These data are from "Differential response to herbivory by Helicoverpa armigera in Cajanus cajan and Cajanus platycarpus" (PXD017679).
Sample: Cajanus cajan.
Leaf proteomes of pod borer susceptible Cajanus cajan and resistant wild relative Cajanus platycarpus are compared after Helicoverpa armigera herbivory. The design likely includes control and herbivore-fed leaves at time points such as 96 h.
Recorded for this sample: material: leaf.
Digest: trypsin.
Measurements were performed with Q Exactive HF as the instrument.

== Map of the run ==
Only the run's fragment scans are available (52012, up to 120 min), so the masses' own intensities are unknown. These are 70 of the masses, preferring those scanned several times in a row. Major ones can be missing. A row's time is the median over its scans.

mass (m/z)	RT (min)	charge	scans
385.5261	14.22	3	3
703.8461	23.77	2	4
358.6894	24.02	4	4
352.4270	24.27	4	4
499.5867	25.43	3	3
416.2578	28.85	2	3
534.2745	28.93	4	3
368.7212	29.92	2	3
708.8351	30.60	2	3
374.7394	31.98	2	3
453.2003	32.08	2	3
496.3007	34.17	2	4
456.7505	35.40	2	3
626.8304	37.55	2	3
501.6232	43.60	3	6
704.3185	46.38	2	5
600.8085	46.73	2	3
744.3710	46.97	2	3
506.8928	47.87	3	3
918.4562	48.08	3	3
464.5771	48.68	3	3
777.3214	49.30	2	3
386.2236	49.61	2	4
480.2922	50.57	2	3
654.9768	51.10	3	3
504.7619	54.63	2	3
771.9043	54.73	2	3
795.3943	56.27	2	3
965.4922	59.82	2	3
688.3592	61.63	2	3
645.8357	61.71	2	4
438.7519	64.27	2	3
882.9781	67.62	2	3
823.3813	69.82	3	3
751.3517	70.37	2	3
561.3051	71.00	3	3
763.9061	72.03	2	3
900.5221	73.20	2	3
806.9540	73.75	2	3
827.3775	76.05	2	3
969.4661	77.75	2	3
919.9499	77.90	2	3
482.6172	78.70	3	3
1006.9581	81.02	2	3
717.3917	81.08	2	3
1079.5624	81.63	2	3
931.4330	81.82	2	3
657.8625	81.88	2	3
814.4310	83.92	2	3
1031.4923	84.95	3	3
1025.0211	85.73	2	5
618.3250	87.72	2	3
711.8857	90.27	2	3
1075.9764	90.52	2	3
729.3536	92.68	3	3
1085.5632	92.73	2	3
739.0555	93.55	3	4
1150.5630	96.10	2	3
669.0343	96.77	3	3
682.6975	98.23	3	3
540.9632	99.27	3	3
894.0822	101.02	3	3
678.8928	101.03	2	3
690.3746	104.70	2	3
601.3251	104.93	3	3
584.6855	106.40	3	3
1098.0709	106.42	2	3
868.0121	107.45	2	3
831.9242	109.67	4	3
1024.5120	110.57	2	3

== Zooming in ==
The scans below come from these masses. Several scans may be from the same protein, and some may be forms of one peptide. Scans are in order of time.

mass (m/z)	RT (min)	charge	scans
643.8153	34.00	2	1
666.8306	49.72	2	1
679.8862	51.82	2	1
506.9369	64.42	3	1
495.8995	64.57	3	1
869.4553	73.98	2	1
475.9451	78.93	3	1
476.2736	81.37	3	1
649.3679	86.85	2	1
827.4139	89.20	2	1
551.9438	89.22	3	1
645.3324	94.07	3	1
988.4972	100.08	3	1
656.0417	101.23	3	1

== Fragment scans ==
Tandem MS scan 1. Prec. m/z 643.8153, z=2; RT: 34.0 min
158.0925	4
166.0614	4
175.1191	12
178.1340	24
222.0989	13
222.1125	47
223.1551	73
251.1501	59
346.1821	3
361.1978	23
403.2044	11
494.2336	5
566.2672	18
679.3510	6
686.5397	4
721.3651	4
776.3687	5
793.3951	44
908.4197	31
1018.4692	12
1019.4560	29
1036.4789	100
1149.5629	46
Plausible peptides: {"HLQDNIYGGNR": 0.99}
From: Starch synthase, chloroplastic/amyloplastic (KK1_035665, A0A151RK25)
Ions assigned: y(1)-NH3 = 158.0925, y(1) = 175.1191, a(2) = 223.1551, b(2) = 251.1501, y(3) = 346.1821, b(3)-H2O = 361.1978, y(4) = 403.2044, b(4) = 494.2336, y(5) = 566.2672, y(6) = 679.3510, b(6) = 721.3651, y(7)-NH3 = 776.3687, y(7) = 793.3951, y(8) = 908.4197, y(9)-H2O = 1018.4692, y(9)-NH3 = 1019.4560, y(9) = 1036.4789, y(10) = 1149.5629

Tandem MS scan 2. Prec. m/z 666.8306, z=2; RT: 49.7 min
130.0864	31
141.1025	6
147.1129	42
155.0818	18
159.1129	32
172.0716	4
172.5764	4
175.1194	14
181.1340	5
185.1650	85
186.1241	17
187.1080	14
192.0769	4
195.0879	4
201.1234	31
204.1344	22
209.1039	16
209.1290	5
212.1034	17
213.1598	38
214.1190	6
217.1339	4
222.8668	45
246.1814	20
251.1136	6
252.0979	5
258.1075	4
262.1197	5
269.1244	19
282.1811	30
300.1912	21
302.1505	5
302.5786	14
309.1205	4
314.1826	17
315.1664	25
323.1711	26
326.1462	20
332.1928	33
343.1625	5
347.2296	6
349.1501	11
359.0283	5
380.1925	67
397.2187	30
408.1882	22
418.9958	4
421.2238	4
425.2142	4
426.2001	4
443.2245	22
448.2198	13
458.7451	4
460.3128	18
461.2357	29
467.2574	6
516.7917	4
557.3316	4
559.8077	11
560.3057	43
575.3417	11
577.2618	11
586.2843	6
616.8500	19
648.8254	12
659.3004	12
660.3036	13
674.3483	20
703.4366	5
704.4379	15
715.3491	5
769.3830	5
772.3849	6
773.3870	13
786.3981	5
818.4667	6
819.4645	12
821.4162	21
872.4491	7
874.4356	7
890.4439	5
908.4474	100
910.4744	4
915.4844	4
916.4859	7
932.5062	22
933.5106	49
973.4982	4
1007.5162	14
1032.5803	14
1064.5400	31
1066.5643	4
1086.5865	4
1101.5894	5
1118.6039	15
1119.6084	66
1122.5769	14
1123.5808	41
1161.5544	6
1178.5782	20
Plausible peptides: {"GPNGVSFNVEQGK": 0.99}
From: L-ascorbate oxidase isogeny (KK1_019410, A0A151TCM2)
Ions assigned: y(1)-NH3 = 130.0864, y(1) = 147.1129, b(2) = 155.0818, y(2)-H2O = 186.1241, y(2)-NH3 = 187.1080, y(2) = 204.1344, b(3)-H2O = 251.1136, b(3)-NH3 = 252.0979, b(3) = 269.1244, b(4)-NH3 = 309.1205, y(3)-H2O = 314.1826, y(3)-NH3 = 315.1664, b(4) = 326.1462, y(3) = 332.1928, internal-NVE = 343.1625, internal-SFN = 349.1501, a(5) = 397.2187, b(5)-NH3 = 408.1882, b(5) = 425.2142, y(4)-H2O = 443.2245, internal-VSFN = 448.2198, y(4) = 461.2357, y(5) = 560.3057, y(6) = 674.3483, y(7) = 821.4162, y(8)-H2O = 890.4439, y(8) = 908.4474, y(9) = 1007.5162, y(10) = 1064.5400, y(11)-NH3 = 1161.5544, y(11) = 1178.5782

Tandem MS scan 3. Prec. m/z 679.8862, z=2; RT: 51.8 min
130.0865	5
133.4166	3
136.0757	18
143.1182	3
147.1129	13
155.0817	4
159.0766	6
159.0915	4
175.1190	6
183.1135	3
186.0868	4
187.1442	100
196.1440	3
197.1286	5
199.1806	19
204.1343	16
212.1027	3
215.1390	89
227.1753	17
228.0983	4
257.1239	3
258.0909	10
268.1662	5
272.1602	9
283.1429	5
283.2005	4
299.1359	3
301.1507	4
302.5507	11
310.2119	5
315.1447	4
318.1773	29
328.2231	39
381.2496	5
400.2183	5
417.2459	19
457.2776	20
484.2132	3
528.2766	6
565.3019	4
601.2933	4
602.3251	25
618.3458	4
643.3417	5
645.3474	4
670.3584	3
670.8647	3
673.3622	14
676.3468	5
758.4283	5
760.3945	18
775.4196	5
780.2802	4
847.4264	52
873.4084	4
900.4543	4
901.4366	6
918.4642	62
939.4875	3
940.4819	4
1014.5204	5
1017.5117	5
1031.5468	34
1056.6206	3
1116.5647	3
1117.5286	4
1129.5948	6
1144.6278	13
Plausible peptides: {"TIILASSAGQVNGK": 0.99}
From: L-ascorbate oxidase isogeny (KK1_019410, A0A151TCM2)
Ions assigned: y(1)-NH3 = 130.0865, y(1) = 147.1129, internal-AS = 159.0766, internal-GQ = 186.0868, a(2) = 187.1442, b(2)-H2O = 197.1286, internal-II-CO = 199.1806, y(2) = 204.1343, b(2) = 215.1390, internal-II = 227.1753, internal-AGQ = 257.1239, internal-LAS = 272.1602, y(3)-NH3 = 301.1507, b(3)-H2O = 310.2119, y(3) = 318.1773, b(3) = 328.2231, y(4)-NH3 = 400.2183, y(4) = 417.2459, y(5)-NH3 = 528.2766, y(6) = 602.3251, y(7) = 673.3622, y(8) = 760.3945, y(9) = 847.4264, y(10)-H2O = 900.4543, y(10)-NH3 = 901.4366, y(10) = 918.4642, y(11)-NH3 = 1014.5204, y(11) = 1031.5468, y(12) = 1144.6278

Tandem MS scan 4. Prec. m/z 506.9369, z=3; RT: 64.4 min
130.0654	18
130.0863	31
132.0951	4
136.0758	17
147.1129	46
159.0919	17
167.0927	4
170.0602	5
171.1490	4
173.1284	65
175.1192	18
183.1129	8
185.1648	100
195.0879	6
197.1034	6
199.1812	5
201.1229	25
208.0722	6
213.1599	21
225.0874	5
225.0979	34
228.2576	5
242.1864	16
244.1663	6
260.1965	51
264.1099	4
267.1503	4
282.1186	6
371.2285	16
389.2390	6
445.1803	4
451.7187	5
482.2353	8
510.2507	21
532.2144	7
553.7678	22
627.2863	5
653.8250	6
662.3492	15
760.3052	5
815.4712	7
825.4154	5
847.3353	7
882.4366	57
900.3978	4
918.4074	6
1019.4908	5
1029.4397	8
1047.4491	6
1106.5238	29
Plausible peptides: {"IVTVSHGYSWELK": 0.99}
From: Starch synthase, chloroplastic/amyloplastic (KK1_035665, A0A151RK25)
Ions assigned: y(1)-NH3 = 130.0863, Imm-Y = 136.0758, y(1) = 147.1129, Imm-W = 159.0919, internal-HG-CO = 167.0927, internal-VT-CO = 173.1284, internal-VT-H2O = 183.1129, a(2) = 185.1648, internal-HG = 195.0879, internal-SH-CO = 197.1034, internal-VT = 201.1229, b(2) = 213.1599, internal-SH = 225.0979, y(2)-H2O = 242.1864, y(2) = 260.1965, internal-SHG-H2O = 264.1099, internal-SHG = 282.1186, y(3)-H2O = 371.2285, y(3) = 389.2390, internal-SHGY = 445.1803, y(8)^2 = 510.2507, y(9)^2 = 553.7678, y(11)^2 = 653.8250, y(5) = 662.3492, y(6) = 825.4154, y(7) = 882.4366, y(8) = 1019.4908, y(9) = 1106.5238

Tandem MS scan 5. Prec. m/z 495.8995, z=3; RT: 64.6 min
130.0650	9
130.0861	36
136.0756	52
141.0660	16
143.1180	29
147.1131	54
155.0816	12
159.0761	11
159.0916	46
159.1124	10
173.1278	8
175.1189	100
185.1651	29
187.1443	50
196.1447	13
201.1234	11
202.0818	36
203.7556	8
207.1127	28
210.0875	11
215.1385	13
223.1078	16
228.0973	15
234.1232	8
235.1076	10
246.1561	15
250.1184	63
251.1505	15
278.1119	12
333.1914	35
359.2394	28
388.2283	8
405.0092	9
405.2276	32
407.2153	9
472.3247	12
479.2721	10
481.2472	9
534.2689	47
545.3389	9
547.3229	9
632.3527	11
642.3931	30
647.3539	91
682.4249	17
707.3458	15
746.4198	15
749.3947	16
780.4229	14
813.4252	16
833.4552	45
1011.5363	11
Plausible peptides: unknown

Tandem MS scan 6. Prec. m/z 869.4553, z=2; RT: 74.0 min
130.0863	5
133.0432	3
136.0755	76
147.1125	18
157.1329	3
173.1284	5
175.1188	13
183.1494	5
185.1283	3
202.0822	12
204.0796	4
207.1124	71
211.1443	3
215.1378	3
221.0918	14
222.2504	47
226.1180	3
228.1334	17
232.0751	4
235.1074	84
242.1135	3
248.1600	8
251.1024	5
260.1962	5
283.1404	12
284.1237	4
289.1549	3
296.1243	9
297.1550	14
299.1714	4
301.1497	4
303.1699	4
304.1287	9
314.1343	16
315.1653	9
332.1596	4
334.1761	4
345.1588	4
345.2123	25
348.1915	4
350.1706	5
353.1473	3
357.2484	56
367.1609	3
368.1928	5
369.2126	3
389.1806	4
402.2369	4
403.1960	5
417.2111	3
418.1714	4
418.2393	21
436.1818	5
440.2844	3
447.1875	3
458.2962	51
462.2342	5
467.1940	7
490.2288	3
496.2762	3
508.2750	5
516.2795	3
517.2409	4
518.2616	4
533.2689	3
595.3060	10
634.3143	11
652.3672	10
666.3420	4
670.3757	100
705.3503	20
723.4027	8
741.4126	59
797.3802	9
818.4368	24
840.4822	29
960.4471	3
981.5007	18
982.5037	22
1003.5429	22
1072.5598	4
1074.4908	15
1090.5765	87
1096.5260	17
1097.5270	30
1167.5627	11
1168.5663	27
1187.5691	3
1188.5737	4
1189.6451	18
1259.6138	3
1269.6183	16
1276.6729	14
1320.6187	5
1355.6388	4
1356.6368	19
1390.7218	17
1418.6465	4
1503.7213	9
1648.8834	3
Plausible peptides: {"YAINSVSYVAPDTPLK": 0.99}
From: L-ascorbate oxidase isogeny (KK1_019410, A0A151TCM2)
Ions assigned: y(1)-NH3 = 130.0863, Imm-Y = 136.0755, y(1) = 147.1125, internal-AI-CO = 157.1329, internal-PL-CO = 183.1494, internal-AI = 185.1283, internal-NS = 202.0822, a(2) = 207.1124, internal-PL = 211.1443, internal-IN = 228.1334, b(2) = 235.1074, internal-SY = 251.1024, y(2) = 260.1962, internal-NSV-H2O = 283.1404, internal-APD = 284.1237, internal-PDT-H2O = 296.1243, internal-INS-H2O = 297.1550, internal-AIN = 299.1714, internal-NSV = 301.1497, internal-PDT = 314.1343, internal-INS = 315.1653, internal-VSY-H2O = 332.1596, internal-YVA = 334.1761, b(3) = 348.1915, internal-VSY = 350.1706, y(3) = 357.2484, y(4)-H2O = 440.2844, y(4) = 458.2962, b(4) = 462.2342, y(6)-H2O = 652.3672, y(6) = 670.3757, y(7)-H2O = 723.4027, y(7) = 741.4126, y(8) = 840.4822, y(9) = 1003.5429, y(10)-H2O = 1072.5598, y(10) = 1090.5765, y(11) = 1189.6451, y(12) = 1276.6729, y(13) = 1390.7218

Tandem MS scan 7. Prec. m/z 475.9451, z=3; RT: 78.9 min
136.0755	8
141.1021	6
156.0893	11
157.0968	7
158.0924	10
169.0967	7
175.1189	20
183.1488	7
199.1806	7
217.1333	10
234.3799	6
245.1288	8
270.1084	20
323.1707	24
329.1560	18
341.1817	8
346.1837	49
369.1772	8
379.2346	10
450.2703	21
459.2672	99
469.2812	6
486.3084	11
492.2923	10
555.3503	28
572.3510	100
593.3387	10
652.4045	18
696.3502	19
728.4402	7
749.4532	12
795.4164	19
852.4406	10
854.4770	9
Plausible peptides: {"KLPFPDGVLINGR": 0.99}
From: L-ascorbate oxidase isogeny (KK1_019410, A0A151TCM2)
Ions assigned: internal-GV = 157.0968, y(1)-NH3 = 158.0924, y(1) = 175.1189, internal-PF-CO = 217.1333, internal-PF = 245.1288, internal-PDG = 270.1084, y(3)-NH3 = 329.1560, b(6)-NH3^2 = 341.1817, y(3) = 346.1837, internal-PDGV = 369.1772, y(4) = 459.2672, b(4)-NH3 = 469.2812, b(4) = 486.3084, y(5) = 572.3510, y(7) = 728.4402, b(8) = 854.4770

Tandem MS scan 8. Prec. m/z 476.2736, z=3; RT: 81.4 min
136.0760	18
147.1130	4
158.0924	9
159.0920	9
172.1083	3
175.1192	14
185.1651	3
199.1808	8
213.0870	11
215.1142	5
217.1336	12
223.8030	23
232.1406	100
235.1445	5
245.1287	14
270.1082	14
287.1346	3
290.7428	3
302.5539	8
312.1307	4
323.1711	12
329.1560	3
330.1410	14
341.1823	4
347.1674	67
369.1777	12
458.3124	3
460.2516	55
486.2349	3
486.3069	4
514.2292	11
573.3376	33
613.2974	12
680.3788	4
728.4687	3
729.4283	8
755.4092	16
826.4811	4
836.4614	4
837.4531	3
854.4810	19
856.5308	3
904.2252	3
Relative to scan 7, the neutral mass is about 0.99 Da heavier. Recurring here: scan 7's b(4), b(8) and y(1). Shifted by that mass: scan 7's y(3) to 347.1674, y(4) to 460.2516, y(5) to 573.3376, y(7) to 729.4283.
Plausible peptides: {"KLPFPDGVLIN[Deamidated]GR": 0.99}
From: L-ascorbate oxidase isogeny (KK1_019410, A0A151TCM2)
Ions assigned: y(1)-NH3 = 158.0924, y(1) = 175.1192, internal-PD = 213.0870, y(2)-NH3 = 215.1142, internal-PF-CO = 217.1336, y(2) = 232.1406, b(4)-NH3^2 = 235.1445, internal-PF = 245.1287, internal-PDG = 270.1082, y(3)-H2O = 329.1560, y(3)-NH3 = 330.1410, b(6)-NH3^2 = 341.1823, y(3) = 347.1674, internal-PDGV = 369.1777, a(4) = 458.3124, y(4) = 460.2516, b(4) = 486.3069, internal-PFPDG = 514.2292, y(5) = 573.3376, internal-PFPDGV = 613.2974, b(6)-H2O = 680.3788, y(7) = 729.4283, b(7) = 755.4092, a(8) = 826.4811, b(8)-H2O = 836.4614, b(8)-NH3 = 837.4531, b(8) = 854.4810

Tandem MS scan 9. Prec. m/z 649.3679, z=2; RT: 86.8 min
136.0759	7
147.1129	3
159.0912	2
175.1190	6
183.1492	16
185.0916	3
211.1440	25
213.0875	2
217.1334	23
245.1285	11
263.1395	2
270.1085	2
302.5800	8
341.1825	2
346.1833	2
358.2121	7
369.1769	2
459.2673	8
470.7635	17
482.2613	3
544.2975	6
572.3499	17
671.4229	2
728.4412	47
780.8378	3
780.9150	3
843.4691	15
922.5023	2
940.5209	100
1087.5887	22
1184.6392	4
Against scan 7, this peptide measures about 128.09 Da lighter. The peaks in common include that scan's y(1), y(3), y(4), y(5) and y(7). Shifted by that mass: that scan's b(4) to 358.2121 (b(3) here).
Plausible peptides: {"LPFPDGVLINGR": 0.70, "LPFPDGVIINGR": 0.30}
From: L-ascorbate oxidase isogeny (KK1_019410, A0A151TCM2)
Ions assigned, taking the likeliest candidate: y(1) = 175.1190, a(2) = 183.1492, internal-PD-CO = 185.0916, b(2) = 211.1440, internal-PD = 213.0875, internal-PF-CO = 217.1334, internal-PF = 245.1285, internal-PDG = 270.1085, y(3) = 346.1833, b(3) = 358.2121, internal-PDGV = 369.1769, y(4) = 459.2673, y(9)^2 = 470.7635, internal-PDGVL = 482.2613, y(10)^2 = 544.2975, y(5) = 572.3499, y(6) = 671.4229, y(7) = 728.4412, y(8) = 843.4691, y(9)-H2O = 922.5023, y(9) = 940.5209, y(10) = 1087.5887, y(11) = 1184.6392

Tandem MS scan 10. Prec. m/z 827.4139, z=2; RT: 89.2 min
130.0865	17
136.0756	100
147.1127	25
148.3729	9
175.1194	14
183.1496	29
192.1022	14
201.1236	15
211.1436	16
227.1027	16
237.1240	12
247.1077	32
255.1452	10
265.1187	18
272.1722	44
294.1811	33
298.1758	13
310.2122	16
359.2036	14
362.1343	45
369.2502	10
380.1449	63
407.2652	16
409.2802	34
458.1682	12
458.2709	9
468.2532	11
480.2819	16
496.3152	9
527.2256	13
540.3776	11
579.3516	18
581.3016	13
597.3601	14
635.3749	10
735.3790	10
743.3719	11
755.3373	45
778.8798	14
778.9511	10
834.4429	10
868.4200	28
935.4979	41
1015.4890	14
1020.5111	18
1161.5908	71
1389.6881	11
Plausible peptides: {"YTDLPEHYIDLFK": 0.99}
From: Starch synthase, chloroplastic/amyloplastic (KK1_035665, A0A151RK25)
Ions assigned: y(1)-NH3 = 130.0865, Imm-Y = 136.0756, y(1) = 147.1127, internal-LP-CO = 183.1496, internal-LP = 211.1436, internal-PE = 227.1027, a(2) = 237.1240, b(2)-H2O = 247.1077, b(2) = 265.1187, y(2) = 294.1811, b(3)-H2O = 362.1343, b(3) = 380.1449, y(3) = 407.2652, y(7)^2 = 468.2532, internal-PEHY = 527.2256, y(9)^2 = 581.3016, y(5) = 635.3749, internal-PEHYID = 755.3373, y(7) = 935.4979, y(9) = 1161.5908

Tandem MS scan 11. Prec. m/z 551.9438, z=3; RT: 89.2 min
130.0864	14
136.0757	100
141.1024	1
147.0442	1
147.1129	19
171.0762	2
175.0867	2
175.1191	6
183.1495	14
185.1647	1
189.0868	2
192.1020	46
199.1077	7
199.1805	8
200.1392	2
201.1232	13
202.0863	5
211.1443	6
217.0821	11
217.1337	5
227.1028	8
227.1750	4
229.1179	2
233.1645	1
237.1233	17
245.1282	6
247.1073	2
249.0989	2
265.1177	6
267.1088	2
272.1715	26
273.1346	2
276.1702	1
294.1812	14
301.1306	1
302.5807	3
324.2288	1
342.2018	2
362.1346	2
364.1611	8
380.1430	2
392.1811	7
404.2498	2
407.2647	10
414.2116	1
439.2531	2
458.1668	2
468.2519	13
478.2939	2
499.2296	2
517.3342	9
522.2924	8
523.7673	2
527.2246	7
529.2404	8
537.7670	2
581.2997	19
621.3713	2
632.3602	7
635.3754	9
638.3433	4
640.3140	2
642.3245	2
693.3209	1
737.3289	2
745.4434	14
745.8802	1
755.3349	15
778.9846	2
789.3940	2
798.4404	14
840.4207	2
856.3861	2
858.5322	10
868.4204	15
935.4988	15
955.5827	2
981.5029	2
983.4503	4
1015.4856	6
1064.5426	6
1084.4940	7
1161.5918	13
Same neutral mass as scan 10, in a different charge state and at about the same time. Shared peaks include scan 10's y(1), y(2), y(3), y(5), y(7), y(7)^2, y(9) and y(9)^2.
Plausible peptides: {"YTDLPEHYIDLFK": 0.99}
From: Starch synthase, chloroplastic/amyloplastic (KK1_035665, A0A151RK25)
Ions assigned: y(1)-NH3 = 130.0864, Imm-Y = 136.0757, y(1) = 147.1129, internal-LP-CO = 183.1495, internal-TD-CO = 189.0868, internal-PE-CO = 199.1077, internal-DL-CO = 201.1232, internal-LP = 211.1443, internal-TD = 217.0821, internal-PE = 227.1028, internal-DL = 229.1179, a(2) = 237.1233, b(2)-H2O = 247.1073, internal-EH-H2O = 249.0989, b(2) = 265.1177, internal-EH = 267.1088, internal-HY-CO = 273.1346, y(2)-H2O = 276.1702, y(2) = 294.1812, internal-HY = 301.1306, internal-IDL = 342.2018, b(3)-H2O = 362.1346, internal-PEH = 364.1611, b(3) = 380.1430, internal-YID = 392.1811, y(3) = 407.2647, internal-HYI = 414.2116, y(7)^2 = 468.2519, y(4) = 522.2924, y(8)-H2O^2 = 523.7673, internal-PEHY = 527.2246, internal-HYID = 529.2404, y(9)^2 = 581.2997, y(5) = 635.3754, y(12)^2 = 745.8802, internal-PEHYID = 755.3349, y(6) = 798.4404, b(7) = 856.3861, y(7) = 935.4988, y(8) = 1064.5426, y(9) = 1161.5918
Further peaks fit a co-eluting peptide: FPIIDLGTVK (2+, m/z 551.83): b(2) = 245.1282, y(4) = 404.2498, y(5) = 517.3342, y(6) = 632.3602, y(7) = 745.4434, y(8) = 858.5322, y(9) = 955.5827

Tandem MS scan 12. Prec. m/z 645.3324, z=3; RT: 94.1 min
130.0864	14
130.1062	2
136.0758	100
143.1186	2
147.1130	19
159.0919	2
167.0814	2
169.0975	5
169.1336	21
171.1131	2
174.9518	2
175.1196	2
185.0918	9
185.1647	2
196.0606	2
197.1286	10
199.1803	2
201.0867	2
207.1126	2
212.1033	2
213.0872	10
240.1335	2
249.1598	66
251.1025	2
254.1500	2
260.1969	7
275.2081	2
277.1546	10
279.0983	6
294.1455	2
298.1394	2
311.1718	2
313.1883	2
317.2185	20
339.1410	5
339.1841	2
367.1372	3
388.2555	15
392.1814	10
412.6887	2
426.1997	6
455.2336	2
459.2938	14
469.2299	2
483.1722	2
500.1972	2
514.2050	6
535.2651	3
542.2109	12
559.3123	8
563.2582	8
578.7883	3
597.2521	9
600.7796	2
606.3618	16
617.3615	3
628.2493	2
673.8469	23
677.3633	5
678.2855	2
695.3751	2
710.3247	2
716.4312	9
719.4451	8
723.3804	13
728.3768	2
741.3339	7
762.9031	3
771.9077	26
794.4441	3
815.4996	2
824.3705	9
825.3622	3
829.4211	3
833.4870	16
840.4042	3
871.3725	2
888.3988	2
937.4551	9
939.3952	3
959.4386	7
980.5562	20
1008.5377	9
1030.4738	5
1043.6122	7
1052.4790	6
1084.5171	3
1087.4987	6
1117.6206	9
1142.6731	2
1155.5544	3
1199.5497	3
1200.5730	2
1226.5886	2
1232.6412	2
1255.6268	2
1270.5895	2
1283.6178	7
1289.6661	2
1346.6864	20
Plausible peptides: {"LYDPVGGDHFNIFAAGLK": 0.99}
From: Starch synthase, chloroplastic/amyloplastic (KK1_035665, A0A151RK25)
Ions assigned: y(1)-NH3 = 130.0864, Imm-Y = 136.0758, internal-GL-CO = 143.1186, y(1) = 147.1130, internal-GL = 171.1131, internal-DP-CO = 185.0918, internal-DP = 213.0872, a(2) = 249.1598, internal-YD-CO = 251.1025, internal-PVG = 254.1500, y(2) = 260.1969, b(2) = 277.1546, internal-YD = 279.0983, internal-PVGG = 311.1718, internal-AAGL = 313.1883, y(3) = 317.2185, internal-GGDH = 367.1372, y(4) = 388.2555, b(3) = 392.1814, internal-PVGGD = 426.1997, y(5) = 459.2938, internal-DHFN = 514.2050, y(10)^2 = 559.3123, internal-PVGGDH = 563.2582, y(6) = 606.3618, y(13)^2 = 673.8469, y(7) = 719.4451, y(14)^2 = 723.3804, y(15)-H2O^2 = 762.9031, y(15)^2 = 771.9077, y(16)^2 = 829.4211, y(8) = 833.4870, y(9) = 980.5562, y(10) = 1117.6206, y(11) = 1232.6412, y(12) = 1289.6661, y(13) = 1346.6864
Further peaks fit a co-eluting peptide: VPTPNVSVVDLVVNVEKK (3+, m/z 646.04): b(2) = 197.1286, y(2) = 275.2081, y(5) = 617.3615, b(7) = 695.3751, y(6) = 716.4312, b(8) = 794.4441, y(7) = 815.4996, b(10) = 1008.5377, y(9) = 1043.6122, y(10) = 1142.6731

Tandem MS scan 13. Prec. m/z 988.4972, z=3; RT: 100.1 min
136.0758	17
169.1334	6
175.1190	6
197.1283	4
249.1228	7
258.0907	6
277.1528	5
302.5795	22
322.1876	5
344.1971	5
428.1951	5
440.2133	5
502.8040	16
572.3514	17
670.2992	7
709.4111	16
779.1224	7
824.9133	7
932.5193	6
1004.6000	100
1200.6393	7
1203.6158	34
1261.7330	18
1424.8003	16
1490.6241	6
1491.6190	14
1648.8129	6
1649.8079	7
Plausible peptides: {"FEPC[Carbamidomethyl]GLNQLYAMNYGTVPVVHAVGGLR as its M+1 isotope": 0.60}
From: Starch synthase, chloroplastic/amyloplastic (KK1_035665, A0A151RK25), if the peptide is right
Ions assigned: Imm-Y = 136.0758, internal-VP-CO = 169.1334, y(1) = 175.1190, internal-VP = 197.1283, a(2) = 249.1228, internal-PC[Carbamidomethyl] = 258.0907, internal-LY = 277.1528, internal-PC[Carbamidomethyl]GL = 428.1951, y(10)^2 = 502.8040, y(6) = 572.3514, internal-PC[Carbamidomethyl]GLNQ = 670.2992, y(7) = 709.4111, y(10) = 1004.6000, y(13) = 1261.7330, y(14) = 1424.8003

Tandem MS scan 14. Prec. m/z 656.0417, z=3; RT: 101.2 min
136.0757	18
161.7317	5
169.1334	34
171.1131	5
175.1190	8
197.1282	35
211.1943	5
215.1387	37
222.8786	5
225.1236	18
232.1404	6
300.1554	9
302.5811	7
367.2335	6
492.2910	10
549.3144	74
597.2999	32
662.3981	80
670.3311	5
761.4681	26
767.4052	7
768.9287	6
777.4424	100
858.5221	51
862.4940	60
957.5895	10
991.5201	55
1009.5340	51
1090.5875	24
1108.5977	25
Plausible peptides: {"ELGLPVREDVPVIGFIGR": 0.99}
From: Starch synthase, chloroplastic/amyloplastic (KK1_035665, A0A151RK25)
Ions assigned: internal-PV-CO = 169.1334, internal-LG = 171.1131, y(1) = 175.1190, internal-PV = 197.1282, a(2) = 215.1387, b(2)-H2O = 225.1236, y(2) = 232.1404, b(3) = 300.1554, internal-GLPV = 367.2335, y(4) = 492.2910, y(5) = 549.3144, internal-PVRED = 597.2999, y(6) = 662.3981, y(7) = 761.4681, y(14)-NH3^2 = 768.9287, y(14)^2 = 777.4424, y(8) = 858.5221, y(16)^2 = 862.4940, y(9) = 957.5895, b(9)-H2O = 991.5201, b(9) = 1009.5340, b(10)-H2O = 1090.5875, b(10) = 1108.5977

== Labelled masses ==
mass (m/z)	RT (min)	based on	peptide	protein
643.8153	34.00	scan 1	HLQDNIYGGNR	Starch synthase, chloroplastic/amyloplastic (A0A151RK25)
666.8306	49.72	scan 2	GPNGVSFNVEQGK	L-ascorbate oxidase isogeny (A0A151TCM2)
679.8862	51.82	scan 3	TIILASSAGQVNGK	L-ascorbate oxidase isogeny (A0A151TCM2)
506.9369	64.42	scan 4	IVTVSHGYSWELK	Starch synthase, chloroplastic/amyloplastic (A0A151RK25)
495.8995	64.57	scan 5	unknown	-
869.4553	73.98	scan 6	YAINSVSYVAPDTPLK	L-ascorbate oxidase isogeny (A0A151TCM2)
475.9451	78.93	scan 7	KLPFPDGVLINGR	L-ascorbate oxidase isogeny (A0A151TCM2)
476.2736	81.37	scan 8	KLPFPDGVLIN[Deamidated]GR	L-ascorbate oxidase isogeny (A0A151TCM2)
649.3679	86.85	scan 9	LPFPDGVLINGR (I or L uncertain)	L-ascorbate oxidase isogeny (A0A151TCM2)
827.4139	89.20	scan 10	YTDLPEHYIDLFK	Starch synthase, chloroplastic/amyloplastic (A0A151RK25)
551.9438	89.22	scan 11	YTDLPEHYIDLFK	Starch synthase, chloroplastic/amyloplastic (A0A151RK25)
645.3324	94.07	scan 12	LYDPVGGDHFNIFAAGLK	Starch synthase, chloroplastic/amyloplastic (A0A151RK25)
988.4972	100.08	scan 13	FEPC[Carbamidomethyl]GLNQLYAMNYGTVPVVHAVGGLR as its M+1 isotope (uncertain)	Starch synthase, chloroplastic/amyloplastic (A0A151RK25), if the peptide is right
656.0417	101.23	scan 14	ELGLPVREDVPVIGFIGR	Starch synthase, chloroplastic/amyloplastic (A0A151RK25)

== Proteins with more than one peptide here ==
- Scans 1, 4, 10, 11, 12 and 14: 5 peptides of Starch synthase, chloroplastic/amyloplastic (KK1_035665, A0A151RK25). These scans cover residues 363-373, 457-487, 492-504 and 570-587 of its 765 residues. Scan 13 may belong here too.
- Scans 2, 3, 6, 7, 8 and 9: 5 peptides of L-ascorbate oxidase isogeny (KK1_019410, A0A151TCM2). These scans cover residues 190-215, 355-368 and 371-386 of its 547 residues.